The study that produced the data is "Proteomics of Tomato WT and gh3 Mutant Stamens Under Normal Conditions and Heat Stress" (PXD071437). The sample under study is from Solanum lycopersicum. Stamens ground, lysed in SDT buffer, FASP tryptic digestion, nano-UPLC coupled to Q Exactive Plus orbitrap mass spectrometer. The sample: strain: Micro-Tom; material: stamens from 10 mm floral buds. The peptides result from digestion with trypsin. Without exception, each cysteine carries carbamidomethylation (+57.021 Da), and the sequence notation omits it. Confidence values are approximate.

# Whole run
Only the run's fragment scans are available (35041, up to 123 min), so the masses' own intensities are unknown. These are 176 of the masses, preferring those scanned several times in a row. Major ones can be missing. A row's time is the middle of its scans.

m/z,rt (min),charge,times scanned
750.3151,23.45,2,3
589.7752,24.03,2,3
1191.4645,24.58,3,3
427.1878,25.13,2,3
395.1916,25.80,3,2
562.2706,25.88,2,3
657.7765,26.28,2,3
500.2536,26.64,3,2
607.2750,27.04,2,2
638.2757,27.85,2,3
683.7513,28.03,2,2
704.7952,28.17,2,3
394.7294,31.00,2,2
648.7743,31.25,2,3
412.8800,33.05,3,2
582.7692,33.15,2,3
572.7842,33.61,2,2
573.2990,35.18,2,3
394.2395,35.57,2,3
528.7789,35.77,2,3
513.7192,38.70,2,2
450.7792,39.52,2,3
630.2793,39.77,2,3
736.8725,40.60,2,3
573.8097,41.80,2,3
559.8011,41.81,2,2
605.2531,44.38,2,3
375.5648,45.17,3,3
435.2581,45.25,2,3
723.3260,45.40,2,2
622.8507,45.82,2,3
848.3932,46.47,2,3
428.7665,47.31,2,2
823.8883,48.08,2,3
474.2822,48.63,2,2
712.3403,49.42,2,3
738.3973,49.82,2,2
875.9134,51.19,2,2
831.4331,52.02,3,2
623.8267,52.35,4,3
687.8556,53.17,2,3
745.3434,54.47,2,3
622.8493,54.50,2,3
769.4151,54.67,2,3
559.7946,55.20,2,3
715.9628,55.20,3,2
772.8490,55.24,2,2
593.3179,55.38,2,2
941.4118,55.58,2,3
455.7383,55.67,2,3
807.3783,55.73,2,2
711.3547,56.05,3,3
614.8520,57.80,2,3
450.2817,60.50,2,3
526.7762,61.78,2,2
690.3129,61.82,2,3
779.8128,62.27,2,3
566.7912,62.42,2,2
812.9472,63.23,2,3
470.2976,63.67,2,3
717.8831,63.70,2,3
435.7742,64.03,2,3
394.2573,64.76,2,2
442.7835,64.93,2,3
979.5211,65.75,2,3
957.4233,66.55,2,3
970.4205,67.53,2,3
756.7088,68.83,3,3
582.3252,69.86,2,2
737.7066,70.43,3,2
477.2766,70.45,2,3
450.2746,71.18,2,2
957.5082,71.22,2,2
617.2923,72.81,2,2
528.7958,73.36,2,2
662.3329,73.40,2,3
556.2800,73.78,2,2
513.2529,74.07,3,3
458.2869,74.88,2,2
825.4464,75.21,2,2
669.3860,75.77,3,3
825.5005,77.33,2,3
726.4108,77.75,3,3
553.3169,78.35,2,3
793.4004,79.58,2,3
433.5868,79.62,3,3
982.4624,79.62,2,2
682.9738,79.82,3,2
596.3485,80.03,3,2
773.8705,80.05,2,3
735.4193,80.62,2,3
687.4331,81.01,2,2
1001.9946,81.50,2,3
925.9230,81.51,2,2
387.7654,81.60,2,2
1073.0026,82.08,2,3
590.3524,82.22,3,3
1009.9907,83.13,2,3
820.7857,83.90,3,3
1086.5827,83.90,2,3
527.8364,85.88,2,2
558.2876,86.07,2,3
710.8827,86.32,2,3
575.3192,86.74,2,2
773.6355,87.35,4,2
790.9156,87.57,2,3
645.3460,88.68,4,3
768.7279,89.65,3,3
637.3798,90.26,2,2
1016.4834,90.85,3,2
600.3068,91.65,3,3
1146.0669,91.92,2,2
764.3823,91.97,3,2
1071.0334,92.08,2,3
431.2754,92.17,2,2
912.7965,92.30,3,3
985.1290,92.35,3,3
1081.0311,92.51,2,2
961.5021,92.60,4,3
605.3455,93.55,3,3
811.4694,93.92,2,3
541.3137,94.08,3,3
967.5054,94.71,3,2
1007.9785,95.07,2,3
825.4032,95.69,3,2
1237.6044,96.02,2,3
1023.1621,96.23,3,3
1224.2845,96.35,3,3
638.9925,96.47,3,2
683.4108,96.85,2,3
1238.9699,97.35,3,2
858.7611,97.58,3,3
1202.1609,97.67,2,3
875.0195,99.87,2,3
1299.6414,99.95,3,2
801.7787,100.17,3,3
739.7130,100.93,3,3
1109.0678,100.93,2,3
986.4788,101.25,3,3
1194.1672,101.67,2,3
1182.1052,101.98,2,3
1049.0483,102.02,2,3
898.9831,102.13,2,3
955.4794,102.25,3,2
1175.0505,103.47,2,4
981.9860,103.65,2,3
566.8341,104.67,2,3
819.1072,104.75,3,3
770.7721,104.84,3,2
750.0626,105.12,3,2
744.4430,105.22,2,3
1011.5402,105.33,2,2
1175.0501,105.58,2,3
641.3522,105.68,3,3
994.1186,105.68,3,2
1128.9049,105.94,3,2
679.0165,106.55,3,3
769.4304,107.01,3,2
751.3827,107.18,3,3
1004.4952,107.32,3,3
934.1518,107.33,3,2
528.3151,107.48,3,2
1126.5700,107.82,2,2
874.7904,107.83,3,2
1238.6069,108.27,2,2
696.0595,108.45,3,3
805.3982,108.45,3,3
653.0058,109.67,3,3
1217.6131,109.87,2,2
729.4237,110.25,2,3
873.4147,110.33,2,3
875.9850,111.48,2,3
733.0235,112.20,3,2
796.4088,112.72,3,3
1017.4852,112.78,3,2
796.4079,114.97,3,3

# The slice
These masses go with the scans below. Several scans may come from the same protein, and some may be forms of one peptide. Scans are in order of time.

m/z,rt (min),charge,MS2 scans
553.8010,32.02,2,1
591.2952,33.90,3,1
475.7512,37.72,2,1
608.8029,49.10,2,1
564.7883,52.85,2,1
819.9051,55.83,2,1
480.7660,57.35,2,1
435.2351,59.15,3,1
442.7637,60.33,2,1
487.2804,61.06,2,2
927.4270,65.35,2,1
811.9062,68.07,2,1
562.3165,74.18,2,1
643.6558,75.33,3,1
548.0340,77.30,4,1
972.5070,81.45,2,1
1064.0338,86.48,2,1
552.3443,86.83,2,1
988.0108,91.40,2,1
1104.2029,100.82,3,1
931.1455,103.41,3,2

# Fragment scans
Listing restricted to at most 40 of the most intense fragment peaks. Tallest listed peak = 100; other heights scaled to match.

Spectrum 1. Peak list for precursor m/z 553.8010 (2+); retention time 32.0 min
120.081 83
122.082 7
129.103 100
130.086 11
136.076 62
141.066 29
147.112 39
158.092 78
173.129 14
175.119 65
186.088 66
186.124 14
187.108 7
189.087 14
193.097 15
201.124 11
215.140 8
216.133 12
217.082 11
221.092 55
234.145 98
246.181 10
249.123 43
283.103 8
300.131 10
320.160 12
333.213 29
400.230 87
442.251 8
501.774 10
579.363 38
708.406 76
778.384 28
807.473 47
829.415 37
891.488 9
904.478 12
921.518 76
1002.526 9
Assigned peaks: 175.119 y1 +R, 579.363 y4 +YLK, 708.406 y5 +E, 807.473 y6 +V, 921.518 y7 +N, 186.088 b2 +NA, 300.131 b3 +N, 283.103 b3-NH3, 158.092 a2, 136.076 imm(Y)
ID: NANVEYLKR
Confidence: near certain
Source protein: Indole-3-acetic acid-amido synthetase GH3.6 (GH3-15, A0A3Q7J1F6)

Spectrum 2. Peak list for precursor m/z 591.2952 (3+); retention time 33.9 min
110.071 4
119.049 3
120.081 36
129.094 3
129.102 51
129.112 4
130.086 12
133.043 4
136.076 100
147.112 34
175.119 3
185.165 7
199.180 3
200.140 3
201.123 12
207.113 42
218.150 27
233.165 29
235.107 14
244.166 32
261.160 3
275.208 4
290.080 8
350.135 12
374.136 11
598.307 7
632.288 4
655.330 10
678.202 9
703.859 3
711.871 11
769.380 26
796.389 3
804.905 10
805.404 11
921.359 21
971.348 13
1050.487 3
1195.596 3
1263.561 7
Assigned peaks: 147.112 y1 +K, 275.208 y2 +K, 1195.596 y10, 598.307 y10^2+, 655.330 y11^2+ +N, 711.871 y12^2+ +L, 769.380 y13^2+ +D, 804.905 y14^2+ +A, 235.107 b2 +YA, 350.135 b3 +D, 129.102 y1-H2O, 130.086 y1-NH3, 796.389 y14-NH3^2+, 207.113 a2, 120.081 imm(F), 129.112 imm(R), 136.076 imm(Y), 805.404 y14^2+ iso1
ID: YADLNGNTDRETFKK
Confidence: very likely
Source protein: Indole-3-acetic acid-amido synthetase GH3.6 (GH3-15, A0A3Q7J1F6)

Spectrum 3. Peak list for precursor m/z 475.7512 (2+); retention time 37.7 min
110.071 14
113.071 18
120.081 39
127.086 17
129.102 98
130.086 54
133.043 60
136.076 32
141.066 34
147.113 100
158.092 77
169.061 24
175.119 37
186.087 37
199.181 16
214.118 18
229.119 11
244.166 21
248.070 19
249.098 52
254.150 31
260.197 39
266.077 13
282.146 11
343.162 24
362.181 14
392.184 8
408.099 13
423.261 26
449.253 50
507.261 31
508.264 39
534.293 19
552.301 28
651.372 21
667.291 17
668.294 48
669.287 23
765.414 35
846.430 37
Compared with scan 1, the neutral mass is about 156.10 Da lighter. Shared peaks include that scan's b2. Moved by the same mass: scan 1's y4 to 423.261 (y3 here), y5 to 552.301 (y4 here), y6 to 651.372 (y5 here), y7 to 765.414 (y6 here).
Assigned peaks: 147.113 y1 +K, 260.197 y2 +L, 423.261 y3 +Y, 552.301 y4 +E, 651.372 y5 +V, 765.414 y6 +N, 186.087 b2 +NA, 129.102 y1-H2O, 130.086 y1-NH3, 534.293 y4-H2O, 169.061 b2-NH3, 158.092 a2, 343.162 internal-NVE, 392.184 internal-VEY, 136.076 imm(Y)
ID: NANVEYLK
Confidence: near certain
Source protein: Indole-3-acetic acid-amido synthetase GH3.6 (GH3-15, A0A3Q7J1F6)

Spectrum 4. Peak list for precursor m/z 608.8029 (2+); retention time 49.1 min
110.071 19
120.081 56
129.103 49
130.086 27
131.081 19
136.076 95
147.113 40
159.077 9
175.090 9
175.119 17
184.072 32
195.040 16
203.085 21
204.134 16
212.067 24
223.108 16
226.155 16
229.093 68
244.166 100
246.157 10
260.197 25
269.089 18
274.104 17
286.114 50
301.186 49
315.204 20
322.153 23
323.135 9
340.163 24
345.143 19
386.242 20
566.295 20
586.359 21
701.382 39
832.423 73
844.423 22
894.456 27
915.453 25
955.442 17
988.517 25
Assigned peaks: 147.113 y1 +K, 244.166 y2 +P, 315.204 y3 +A, 386.242 y4 +A, 586.359 y6 +SI, 701.382 y7 +D, 832.423 y8 +M, 988.517 y10 +GV, 229.093 b2 +NN, 286.114 b3 +G, 129.103 y1-H2O, 130.086 y1-NH3, 226.155 y2-H2O, 212.067 b2-NH3, 269.089 b3-NH3, 955.442 b10-H2O
ID: NNGVMDSIAAPK
Confidence: near certain
Source protein: Indole-3-acetic acid-amido synthetase GH3.6 (GH3-15, A0A3Q7J1F6)

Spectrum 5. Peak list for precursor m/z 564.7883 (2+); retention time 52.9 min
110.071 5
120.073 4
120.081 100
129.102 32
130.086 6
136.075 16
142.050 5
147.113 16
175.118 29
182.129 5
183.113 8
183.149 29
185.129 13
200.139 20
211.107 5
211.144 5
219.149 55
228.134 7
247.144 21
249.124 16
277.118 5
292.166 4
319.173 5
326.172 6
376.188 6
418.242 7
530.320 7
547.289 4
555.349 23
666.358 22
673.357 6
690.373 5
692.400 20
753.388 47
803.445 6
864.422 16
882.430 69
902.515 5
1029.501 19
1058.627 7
Assigned peaks: 175.118 y1 +R, 319.173 y3 +GS, 418.242 y4 +V, 666.358 y6 +TF, 753.388 y7 +S, 882.430 y8 +E, 1029.501 y9 +F, 247.144 b2 +VF, 376.188 b3 +E, 864.422 y8-H2O, 219.149 a2, 249.124 internal-TF, 277.118 internal-FE, 120.081 imm(F)
ID: VFESTFVGSR
Confidence: near certain
Source protein: non-specific serine/threonine protein kinase (LOC101255414, A0A3Q7H244)

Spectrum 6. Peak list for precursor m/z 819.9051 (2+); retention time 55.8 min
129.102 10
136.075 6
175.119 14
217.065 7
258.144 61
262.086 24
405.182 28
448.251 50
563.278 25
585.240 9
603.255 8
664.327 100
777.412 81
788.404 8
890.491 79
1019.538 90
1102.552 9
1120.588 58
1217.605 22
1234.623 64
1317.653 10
Assigned peaks: 175.119 y1 +R, 448.251 y4 +SSV, 563.278 y5 +D, 664.327 y6 +T, 777.412 y7 +I, 890.491 y8 +L, 1019.538 y9 +E, 1120.588 y10 +T, 1234.623 y11 +N, 258.144 b3 +SGI, 405.182 b4 +M(+15.99), 1217.605 y11-NH3, 262.086 internal-M(+15.99)N
ID: SGIM(+15.99)NTELITDSSVR
Confidence: near certain
Source protein: Indole-3-acetic acid-amido synthetase GH3.6 (GH3-15, A0A3Q7J1F6)

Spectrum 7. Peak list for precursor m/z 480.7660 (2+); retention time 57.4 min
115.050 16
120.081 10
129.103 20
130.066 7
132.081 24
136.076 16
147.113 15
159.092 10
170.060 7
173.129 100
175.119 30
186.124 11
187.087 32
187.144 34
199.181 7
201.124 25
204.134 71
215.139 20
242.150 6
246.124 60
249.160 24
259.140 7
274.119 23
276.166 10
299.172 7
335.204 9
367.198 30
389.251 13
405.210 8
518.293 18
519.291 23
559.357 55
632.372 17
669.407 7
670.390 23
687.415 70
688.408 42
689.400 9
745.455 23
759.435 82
Assigned peaks: 175.119 y1 +R, 276.166 y2 +T, 389.251 y3 +I, 559.357 y5 +GI, 687.415 y6 +Q, 274.119 b2 +SW, 259.140 y2-NH3, 669.407 y6-H2O, 670.390 y6-NH3, 335.204 y6-H2O^2+, 246.124 a2, 299.172 internal-QGI, 159.092 imm(W)
ID: SWQGIITR
Confidence: near certain
Source protein: Indole-3-acetic acid-amido synthetase GH3.6 (GH3-15, A0A3Q7J1F6)

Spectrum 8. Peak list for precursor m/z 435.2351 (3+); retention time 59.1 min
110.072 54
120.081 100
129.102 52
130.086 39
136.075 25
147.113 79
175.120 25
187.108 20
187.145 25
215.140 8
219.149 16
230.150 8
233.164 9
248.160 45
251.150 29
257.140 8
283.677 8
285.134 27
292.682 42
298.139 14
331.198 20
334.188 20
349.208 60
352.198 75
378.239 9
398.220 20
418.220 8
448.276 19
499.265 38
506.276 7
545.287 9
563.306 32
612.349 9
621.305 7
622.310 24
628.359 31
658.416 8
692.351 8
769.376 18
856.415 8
Assigned peaks: 147.113 y1 +K, 248.160 y2 +T, 349.208 y3 +T, 448.276 y4 +V, 563.306 y5 +D, 692.351 y6 +E, 545.287 y9^2+ +HFI, 215.140 b2 +TL, 352.198 b3 +H, 499.265 b4 +F, 612.349 b5 +I, 856.415 b7 +ED, 129.102 y1-H2O, 130.086 y1-NH3, 230.150 y2-H2O, 331.198 y3-H2O, 334.188 b3-H2O, 187.145 a2, 251.150 internal-LH, 257.140 internal-HF-CO, 285.134 internal-HF, 398.220 internal-LHF, 110.072 imm(H), 120.081 imm(F)
ID: TLHFIEDVTTK
Confidence: near certain
Source protein: Indole-3-acetic acid-amido synthetase GH3.6 (GH3-15, A0A3Q7J1F6)

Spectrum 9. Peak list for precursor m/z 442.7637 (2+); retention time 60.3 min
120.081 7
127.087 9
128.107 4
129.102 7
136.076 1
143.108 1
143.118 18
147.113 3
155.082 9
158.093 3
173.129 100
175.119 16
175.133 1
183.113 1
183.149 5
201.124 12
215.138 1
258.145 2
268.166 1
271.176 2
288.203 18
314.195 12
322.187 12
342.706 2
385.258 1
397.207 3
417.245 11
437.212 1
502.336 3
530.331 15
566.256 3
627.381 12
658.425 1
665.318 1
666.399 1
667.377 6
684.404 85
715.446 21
Assigned peaks: 175.119 y1 +R, 288.203 y2 +I, 417.245 y3 +E, 530.331 y4 +L, 627.381 y5 +P, 314.195 y5^2+, 684.404 y6 +G, 342.706 y6^2+, 201.124 b2 +SI, 258.145 b3 +G, 158.093 y1-NH3, 271.176 y2-NH3, 666.399 y6-H2O, 667.377 y6-NH3, 183.113 b2-H2O, 173.129 a2, 127.087 internal-GP-CO, 155.082 internal-GP, 268.166 internal-IGP, 397.207 internal-GPLE
ID: SIGPLEIR
Confidence: near certain
Source protein: Indole-3-acetic acid-amido synthetase GH3.6 (GH3-15, A0A3Q7J1F6)

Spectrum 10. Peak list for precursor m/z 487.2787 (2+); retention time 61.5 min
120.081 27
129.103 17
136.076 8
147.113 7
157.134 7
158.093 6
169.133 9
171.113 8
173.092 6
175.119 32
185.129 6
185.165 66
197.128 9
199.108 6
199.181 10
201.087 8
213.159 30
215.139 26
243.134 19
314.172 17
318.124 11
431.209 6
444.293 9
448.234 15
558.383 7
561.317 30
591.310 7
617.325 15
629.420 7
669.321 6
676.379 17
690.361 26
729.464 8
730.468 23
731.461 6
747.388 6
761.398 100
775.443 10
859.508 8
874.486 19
Assigned peaks: 175.119 y1 +R, 448.234 y3 +LC, 561.317 y4 +I, 690.361 y5 +E, 761.398 y6 +A, 874.486 y7 +L, 213.159 b2 +VL, 158.093 y1-NH3, 318.124 y2-NH3, 431.209 y3-NH3, 185.165 a2, 157.134 internal-LA-CO, 173.092 internal-AE-CO, 185.129 internal-LA, 201.087 internal-AE, 215.139 internal-EI-CO, 243.134 internal-EI, 314.172 internal-LAE
ID: VLAEILCR
Confidence: near certain
Source protein: Indole-3-acetic acid-amido synthetase GH3.6 (GH3-15, A0A3Q7J1F6)

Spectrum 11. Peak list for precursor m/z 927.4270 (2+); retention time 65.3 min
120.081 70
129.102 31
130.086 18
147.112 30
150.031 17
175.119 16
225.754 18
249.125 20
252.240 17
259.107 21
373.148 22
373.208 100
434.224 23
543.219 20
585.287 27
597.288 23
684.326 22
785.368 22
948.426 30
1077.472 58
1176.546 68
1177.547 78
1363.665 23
Assigned peaks: 147.112 y1 +K, 434.224 y4 +ADT, 597.288 y5 +Y, 684.326 y6 +S, 785.368 y7 +T, 948.426 y8 +Y, 1077.472 y9 +E, 1176.546 y10 +V, 129.102 y1-H2O, 130.086 y1-NH3, 259.107 b2-H2O, 373.148 b3-H2O, 249.125 a2, 120.081 imm(F), 1177.547 y10 iso1
ID: EFNTSVVEYTSYADTK
Confidence: near certain
Source protein: a variant or close relative of Indole-3-acetic acid-amido synthetase GH3.6 (GH3-15, A0A3Q7J1F6)

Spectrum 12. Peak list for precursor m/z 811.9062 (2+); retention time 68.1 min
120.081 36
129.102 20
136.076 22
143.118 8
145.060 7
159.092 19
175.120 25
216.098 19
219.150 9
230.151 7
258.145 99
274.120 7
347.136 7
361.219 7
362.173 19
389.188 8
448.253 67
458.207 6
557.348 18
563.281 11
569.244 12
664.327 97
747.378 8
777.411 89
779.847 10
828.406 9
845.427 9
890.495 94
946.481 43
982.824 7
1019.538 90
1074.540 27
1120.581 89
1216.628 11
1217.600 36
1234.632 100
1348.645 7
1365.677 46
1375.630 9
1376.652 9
Against scan 6, this peptide measures about 16.00 Da lighter. Recurring here: that scan's y4, y5, y6, y7, y8, y9, y10 and y11. Shifted by that mass: scan 6's b4 to 389.188.
Assigned peaks: 175.120 y1 +R, 361.219 y3 +SV, 448.253 y4 +S, 563.281 y5 +D, 664.327 y6 +T, 777.411 y7 +I, 890.495 y8 +L, 1019.538 y9 +E, 1120.581 y10 +T, 1234.632 y11 +N, 1365.677 y12 +M, 145.060 b2 +SG, 258.145 b3 +I, 389.188 b4 +M, 1216.628 y11-H2O, 1217.600 y11-NH3, 1348.645 y12-NH3, 230.151 a3, 216.098 internal-NT, 347.136 internal-MNT
ID: SGIMNTELITDSSVR
Confidence: near certain
Source protein: Indole-3-acetic acid-amido synthetase GH3.6 (GH3-15, A0A3Q7J1F6)

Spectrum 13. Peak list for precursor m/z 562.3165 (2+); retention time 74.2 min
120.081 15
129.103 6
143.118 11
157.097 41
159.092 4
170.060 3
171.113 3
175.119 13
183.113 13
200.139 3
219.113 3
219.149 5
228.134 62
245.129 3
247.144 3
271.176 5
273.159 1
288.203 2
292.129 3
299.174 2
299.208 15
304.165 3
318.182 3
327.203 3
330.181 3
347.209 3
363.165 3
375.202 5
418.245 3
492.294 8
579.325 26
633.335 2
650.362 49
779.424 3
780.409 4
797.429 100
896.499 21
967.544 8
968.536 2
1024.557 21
Assigned peaks: 175.119 y1 +R, 288.203 y2 +I, 492.294 y4 +GF, 579.325 y5 +S, 650.362 y6 +A, 797.429 y7 +F, 896.499 y8 +V, 967.544 y9 +A, 1024.557 y10 +G, 157.097 b2 +VG, 228.134 b3 +A, 327.203 b4 +V, 271.176 y2-NH3, 418.245 y3-NH3, 633.335 y6-NH3, 779.424 y7-H2O, 780.409 y7-NH3, 129.103 a2, 200.139 a3, 299.208 a4, 143.118 internal-AV-CO, 171.113 internal-AV, 219.113 internal-FA, 219.149 internal-VF-CO, 247.144 internal-VF, 292.129 internal-SGF, 318.182 internal-AVF, 363.165 internal-FASG, 375.202 internal-GAVF, 120.081 imm(F)
ID: VGAVFASGFIR
Confidence: near certain
Source protein: Indole-3-acetic acid-amido synthetase GH3.6 (GH3-15, A0A3Q7J1F6)

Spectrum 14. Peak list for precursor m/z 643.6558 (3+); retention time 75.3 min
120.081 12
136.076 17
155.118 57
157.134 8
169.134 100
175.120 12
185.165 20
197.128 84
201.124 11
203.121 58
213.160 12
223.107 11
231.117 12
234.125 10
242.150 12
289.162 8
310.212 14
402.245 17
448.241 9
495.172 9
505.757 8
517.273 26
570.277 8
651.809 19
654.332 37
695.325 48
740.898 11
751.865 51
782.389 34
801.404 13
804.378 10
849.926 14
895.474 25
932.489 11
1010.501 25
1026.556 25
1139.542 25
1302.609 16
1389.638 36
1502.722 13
Assigned peaks: 175.120 y1 +R, 289.162 y2 +N, 402.245 y3 +I, 517.273 y4 +D, 654.332 y5 +H, 782.389 y6 +Q, 895.474 y7 +I, 448.241 y7^2+, 1010.501 y8 +D, 505.757 y8^2+, 1139.542 y9 +E, 570.277 y9^2+, 1302.609 y10 +Y, 651.809 y10^2+, 1389.638 y11 +S, 695.325 y11^2+, 1502.722 y12 +I, 751.865 y12^2+, 801.404 y13^2+ +V, 849.926 y14^2+ +P, 231.117 b2 +VM, 203.121 a2, 169.134 internal-PV-CO, 185.165 internal-VI-CO, 197.128 internal-PV, 201.124 internal-IS, 213.160 internal-VI, 242.150 internal-IQ, 310.212 internal-PVI, 495.172 internal-SYED, 136.076 imm(Y)
ID: VMPVISYEDIQHDINR
Confidence: near certain
Source protein: Indole-3-acetic acid-amido synthetase GH3.6 (GH3-15, A0A3Q7J1F6)

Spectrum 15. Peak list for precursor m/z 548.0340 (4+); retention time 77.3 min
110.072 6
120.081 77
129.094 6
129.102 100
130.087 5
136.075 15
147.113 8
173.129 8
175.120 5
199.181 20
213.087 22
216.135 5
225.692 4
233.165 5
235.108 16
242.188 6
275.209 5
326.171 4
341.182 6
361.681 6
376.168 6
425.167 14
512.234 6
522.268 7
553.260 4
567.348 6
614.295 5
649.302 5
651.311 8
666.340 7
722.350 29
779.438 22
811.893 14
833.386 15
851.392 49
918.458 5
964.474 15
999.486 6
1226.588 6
Assigned peaks: 147.113 y1 +K, 275.209 y2 +K, 522.268 y4 +CS, 651.311 y5 +E, 722.350 y6 +A, 361.681 y6^2+, 851.392 y7 +E, 964.474 y8 +I, 1226.588 y10 +DF, 649.302 y11^2+ +A, 811.893 y14^2+ +PDL, 567.348 b5, 779.438 b7 +PD, 129.102 y1-H2O, 130.087 y1-NH3, 833.386 y7-H2O, 199.181 a2, 213.087 internal-PD, 216.135 internal-SK, 242.188 internal-LK, 326.171 internal-PDL, 341.182 internal-KPD, 376.168 internal-CSK, 425.167 internal-PDPD, 512.234 internal-PDLAD, 120.081 imm(F)
ID: ILKPDPDLADFIEAECSKK
Confidence: near certain
Source protein: Indole-3-acetic acid-amido synthetase GH3.6 (GH3-15, A0A3Q7J1F6)

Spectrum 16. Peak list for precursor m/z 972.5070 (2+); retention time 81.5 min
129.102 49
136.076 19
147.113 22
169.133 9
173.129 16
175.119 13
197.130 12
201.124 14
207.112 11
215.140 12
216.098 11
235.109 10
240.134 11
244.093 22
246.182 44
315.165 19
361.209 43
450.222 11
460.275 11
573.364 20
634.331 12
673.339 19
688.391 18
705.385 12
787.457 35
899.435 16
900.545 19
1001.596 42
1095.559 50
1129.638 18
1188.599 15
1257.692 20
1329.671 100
Assigned peaks: 147.113 y1 +K, 246.182 y2 +V, 361.209 y3 +D, 460.275 y4 +V, 573.364 y5 +L, 688.391 y6 +D, 787.457 y7 +V, 900.545 y8 +L, 1001.596 y9 +T, 1129.638 y10 +Q, 1257.692 y11 +Q, 201.124 b2 +SL, 315.165 b3 +N, 129.102 y1-H2O, 173.129 a2, 197.130 internal-TL-H2O, 215.140 internal-TL, 216.098 internal-NE-CO, 244.093 internal-NE
ID: SLNENEQQTLVDLVDVK
Confidence: very likely
Source protein: Indole-3-acetic acid-amido synthetase GH3.6 (GH3-15, A0A3Q7J1F6)

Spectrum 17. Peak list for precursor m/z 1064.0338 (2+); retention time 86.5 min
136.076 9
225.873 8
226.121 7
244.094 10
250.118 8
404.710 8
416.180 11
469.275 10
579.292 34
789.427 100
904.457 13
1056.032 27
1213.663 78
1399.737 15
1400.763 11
Assigned peaks: 579.292 y5, 789.427 y7 +PL, 904.457 y8 +D, 1213.663 y11 +PLV, 1399.737 y12 +W, 416.180 b4, 244.094 internal-QD, 136.076 imm(Y)
ID: ATQDPSQWPLVDPLPSYGR
Confidence: very likely
Source protein: Polygalacturonase (LOC101258581, A0A3Q7HWN1)

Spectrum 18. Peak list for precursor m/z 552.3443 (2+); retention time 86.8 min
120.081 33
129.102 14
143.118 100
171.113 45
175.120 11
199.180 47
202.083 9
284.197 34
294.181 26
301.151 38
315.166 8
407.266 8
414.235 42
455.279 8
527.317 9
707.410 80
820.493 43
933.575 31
Assigned peaks: 294.181 y2 +FK, 407.266 y3 +I, 707.410 y6 +SNV, 820.493 y7 +I, 933.575 y8 +L, 171.113 b2 +GI, 284.197 b3 +L, 129.102 y1-H2O, 143.118 a2, 202.083 internal-SN, 301.151 internal-SNV, 315.166 internal-ISN, 414.235 internal-ISNV, 120.081 imm(F)
ID: GILISNVIFK
Confidence: near certain
Source protein: Polygalacturonase (LOC101258581, A0A3Q7HWN1)

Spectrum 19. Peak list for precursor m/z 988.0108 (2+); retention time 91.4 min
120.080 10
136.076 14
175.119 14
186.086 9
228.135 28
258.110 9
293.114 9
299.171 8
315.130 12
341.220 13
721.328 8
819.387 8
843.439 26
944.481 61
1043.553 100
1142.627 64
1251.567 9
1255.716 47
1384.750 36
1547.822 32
Assigned peaks: 175.119 y1 +R, 843.439 y7, 944.481 y8 +T, 1043.553 y9 +V, 1142.627 y10 +V, 1255.716 y11 +L, 1384.750 y12 +E, 1547.822 y13 +Y, 299.171 b3 +IGQ, 186.086 internal-GQ, 258.110 internal-QE, 293.114 internal-EY, 315.130 internal-GQE, 136.076 imm(Y)
ID: IGQEYELVVTTYAGLYR
Confidence: near certain
Source protein: Indole-3-acetic acid-amido synthetase GH3.6 (GH3-15, A0A3Q7J1F6)

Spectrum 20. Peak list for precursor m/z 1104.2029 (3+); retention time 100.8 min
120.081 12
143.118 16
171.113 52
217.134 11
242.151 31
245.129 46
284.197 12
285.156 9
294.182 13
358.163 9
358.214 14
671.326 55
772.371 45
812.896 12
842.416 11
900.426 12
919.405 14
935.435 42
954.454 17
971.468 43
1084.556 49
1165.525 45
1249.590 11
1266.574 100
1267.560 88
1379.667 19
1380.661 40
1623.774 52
Assigned peaks: none made
ID: unknown

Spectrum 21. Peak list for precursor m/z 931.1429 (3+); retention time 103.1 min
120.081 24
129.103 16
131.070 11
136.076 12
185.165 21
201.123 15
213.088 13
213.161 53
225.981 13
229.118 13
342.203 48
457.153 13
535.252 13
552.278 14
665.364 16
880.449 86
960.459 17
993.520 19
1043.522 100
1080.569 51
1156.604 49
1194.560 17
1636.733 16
Assigned peaks: 552.278 y4, 665.364 y5 +I, 880.449 y8 +GAS, 1080.569 y10 +SL, 213.161 b2 +IV, 342.203 b3 +E, 129.103 y1-H2O, 535.252 y4-NH3, 185.165 a2, 201.123 internal-IS, 229.118 internal-VE, 120.081 imm(F), 136.076 imm(Y)
ID: IVEVGTFDKLM(+15.99)DYAISLGASINQYK
Confidence: very likely
Source protein: Indole-3-acetic acid-amido synthetase GH3.6 (GH3-15, A0A3Q7J1F6)

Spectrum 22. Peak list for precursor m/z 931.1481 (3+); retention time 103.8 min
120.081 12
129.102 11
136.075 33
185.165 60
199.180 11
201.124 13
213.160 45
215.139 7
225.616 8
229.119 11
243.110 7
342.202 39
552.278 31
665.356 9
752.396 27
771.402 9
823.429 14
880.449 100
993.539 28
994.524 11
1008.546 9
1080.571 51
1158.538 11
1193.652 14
The same precursor as scan 21. The peaks in common include scan 21's b2, b3, y4, y5, y8 and y10.
Assigned peaks: 552.278 y4, 665.356 y5 +I, 752.396 y6 +S, 823.429 y7 +A, 880.449 y8 +G, 993.539 y9 +L, 1080.571 y10 +S, 1193.652 y11 +I, 213.160 b2 +IV, 342.202 b3 +E, 129.102 y1-H2O, 185.165 a2, 201.124 internal-IS, 229.119 internal-VE, 243.110 internal-NQ, 120.081 imm(F), 136.075 imm(Y)
ID: IVEVGTFDKLM(+15.99)DYAISLGASINQYK
Confidence: very likely
Source protein: Indole-3-acetic acid-amido synthetase GH3.6 (GH3-15, A0A3Q7J1F6)

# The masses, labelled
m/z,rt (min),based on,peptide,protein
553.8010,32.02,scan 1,NANVEYLKR,GH3-15
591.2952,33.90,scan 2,YADLNGNTDRETFKK,GH3-15
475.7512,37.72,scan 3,NANVEYLK,GH3-15
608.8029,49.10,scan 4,NNGVMDSIAAPK,GH3-15
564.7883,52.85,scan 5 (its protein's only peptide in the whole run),VFESTFVGSR,non-specific serine/threonine protein kinase (A0A3Q7H244) (rests on one peptide)
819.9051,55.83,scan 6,SGIM(+15.99)NTELITDSSVR,GH3-15
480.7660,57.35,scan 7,SWQGIITR,GH3-15
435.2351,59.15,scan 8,TLHFIEDVTTK,GH3-15
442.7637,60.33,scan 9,SIGPLEIR,GH3-15
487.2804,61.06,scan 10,VLAEILCR,GH3-15
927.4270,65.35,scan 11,EFNTSVVEYTSYADTK,a variant or close relative of GH3-15
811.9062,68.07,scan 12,SGIMNTELITDSSVR,GH3-15
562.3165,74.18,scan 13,VGAVFASGFIR,GH3-15
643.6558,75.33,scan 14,VMPVISYEDIQHDINR,GH3-15
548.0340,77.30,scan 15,ILKPDPDLADFIEAECSKK,GH3-15
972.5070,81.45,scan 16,SLNENEQQTLVDLVDVK,GH3-15
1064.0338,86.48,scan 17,ATQDPSQWPLVDPLPSYGR,Polygalacturonase (A0A3Q7HWN1)
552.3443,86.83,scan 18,GILISNVIFK,Polygalacturonase (A0A3Q7HWN1)
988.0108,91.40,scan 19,IGQEYELVVTTYAGLYR,GH3-15
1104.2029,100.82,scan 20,unlabelled,-
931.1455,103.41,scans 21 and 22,IVEVGTFDKLM(+15.99)DYAISLGASINQYK,GH3-15

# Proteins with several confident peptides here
- Scans 1, 2, 3, 4, 6, 7, 8, 9, 10, 11, 12, 13, 14, 15, 16, 19, 21 and 22: 16 peptides of Indole-3-acetic acid-amido synthetase GH3.6 (GH3-15, A0A3Q7J1F6) or of its close relatives.
- Scans 17 and 18: 2 peptides of Polygalacturonase (LOC101258581, A0A3Q7HWN1). These scans cover residues 110-128 and 189-198 of its 447 residues.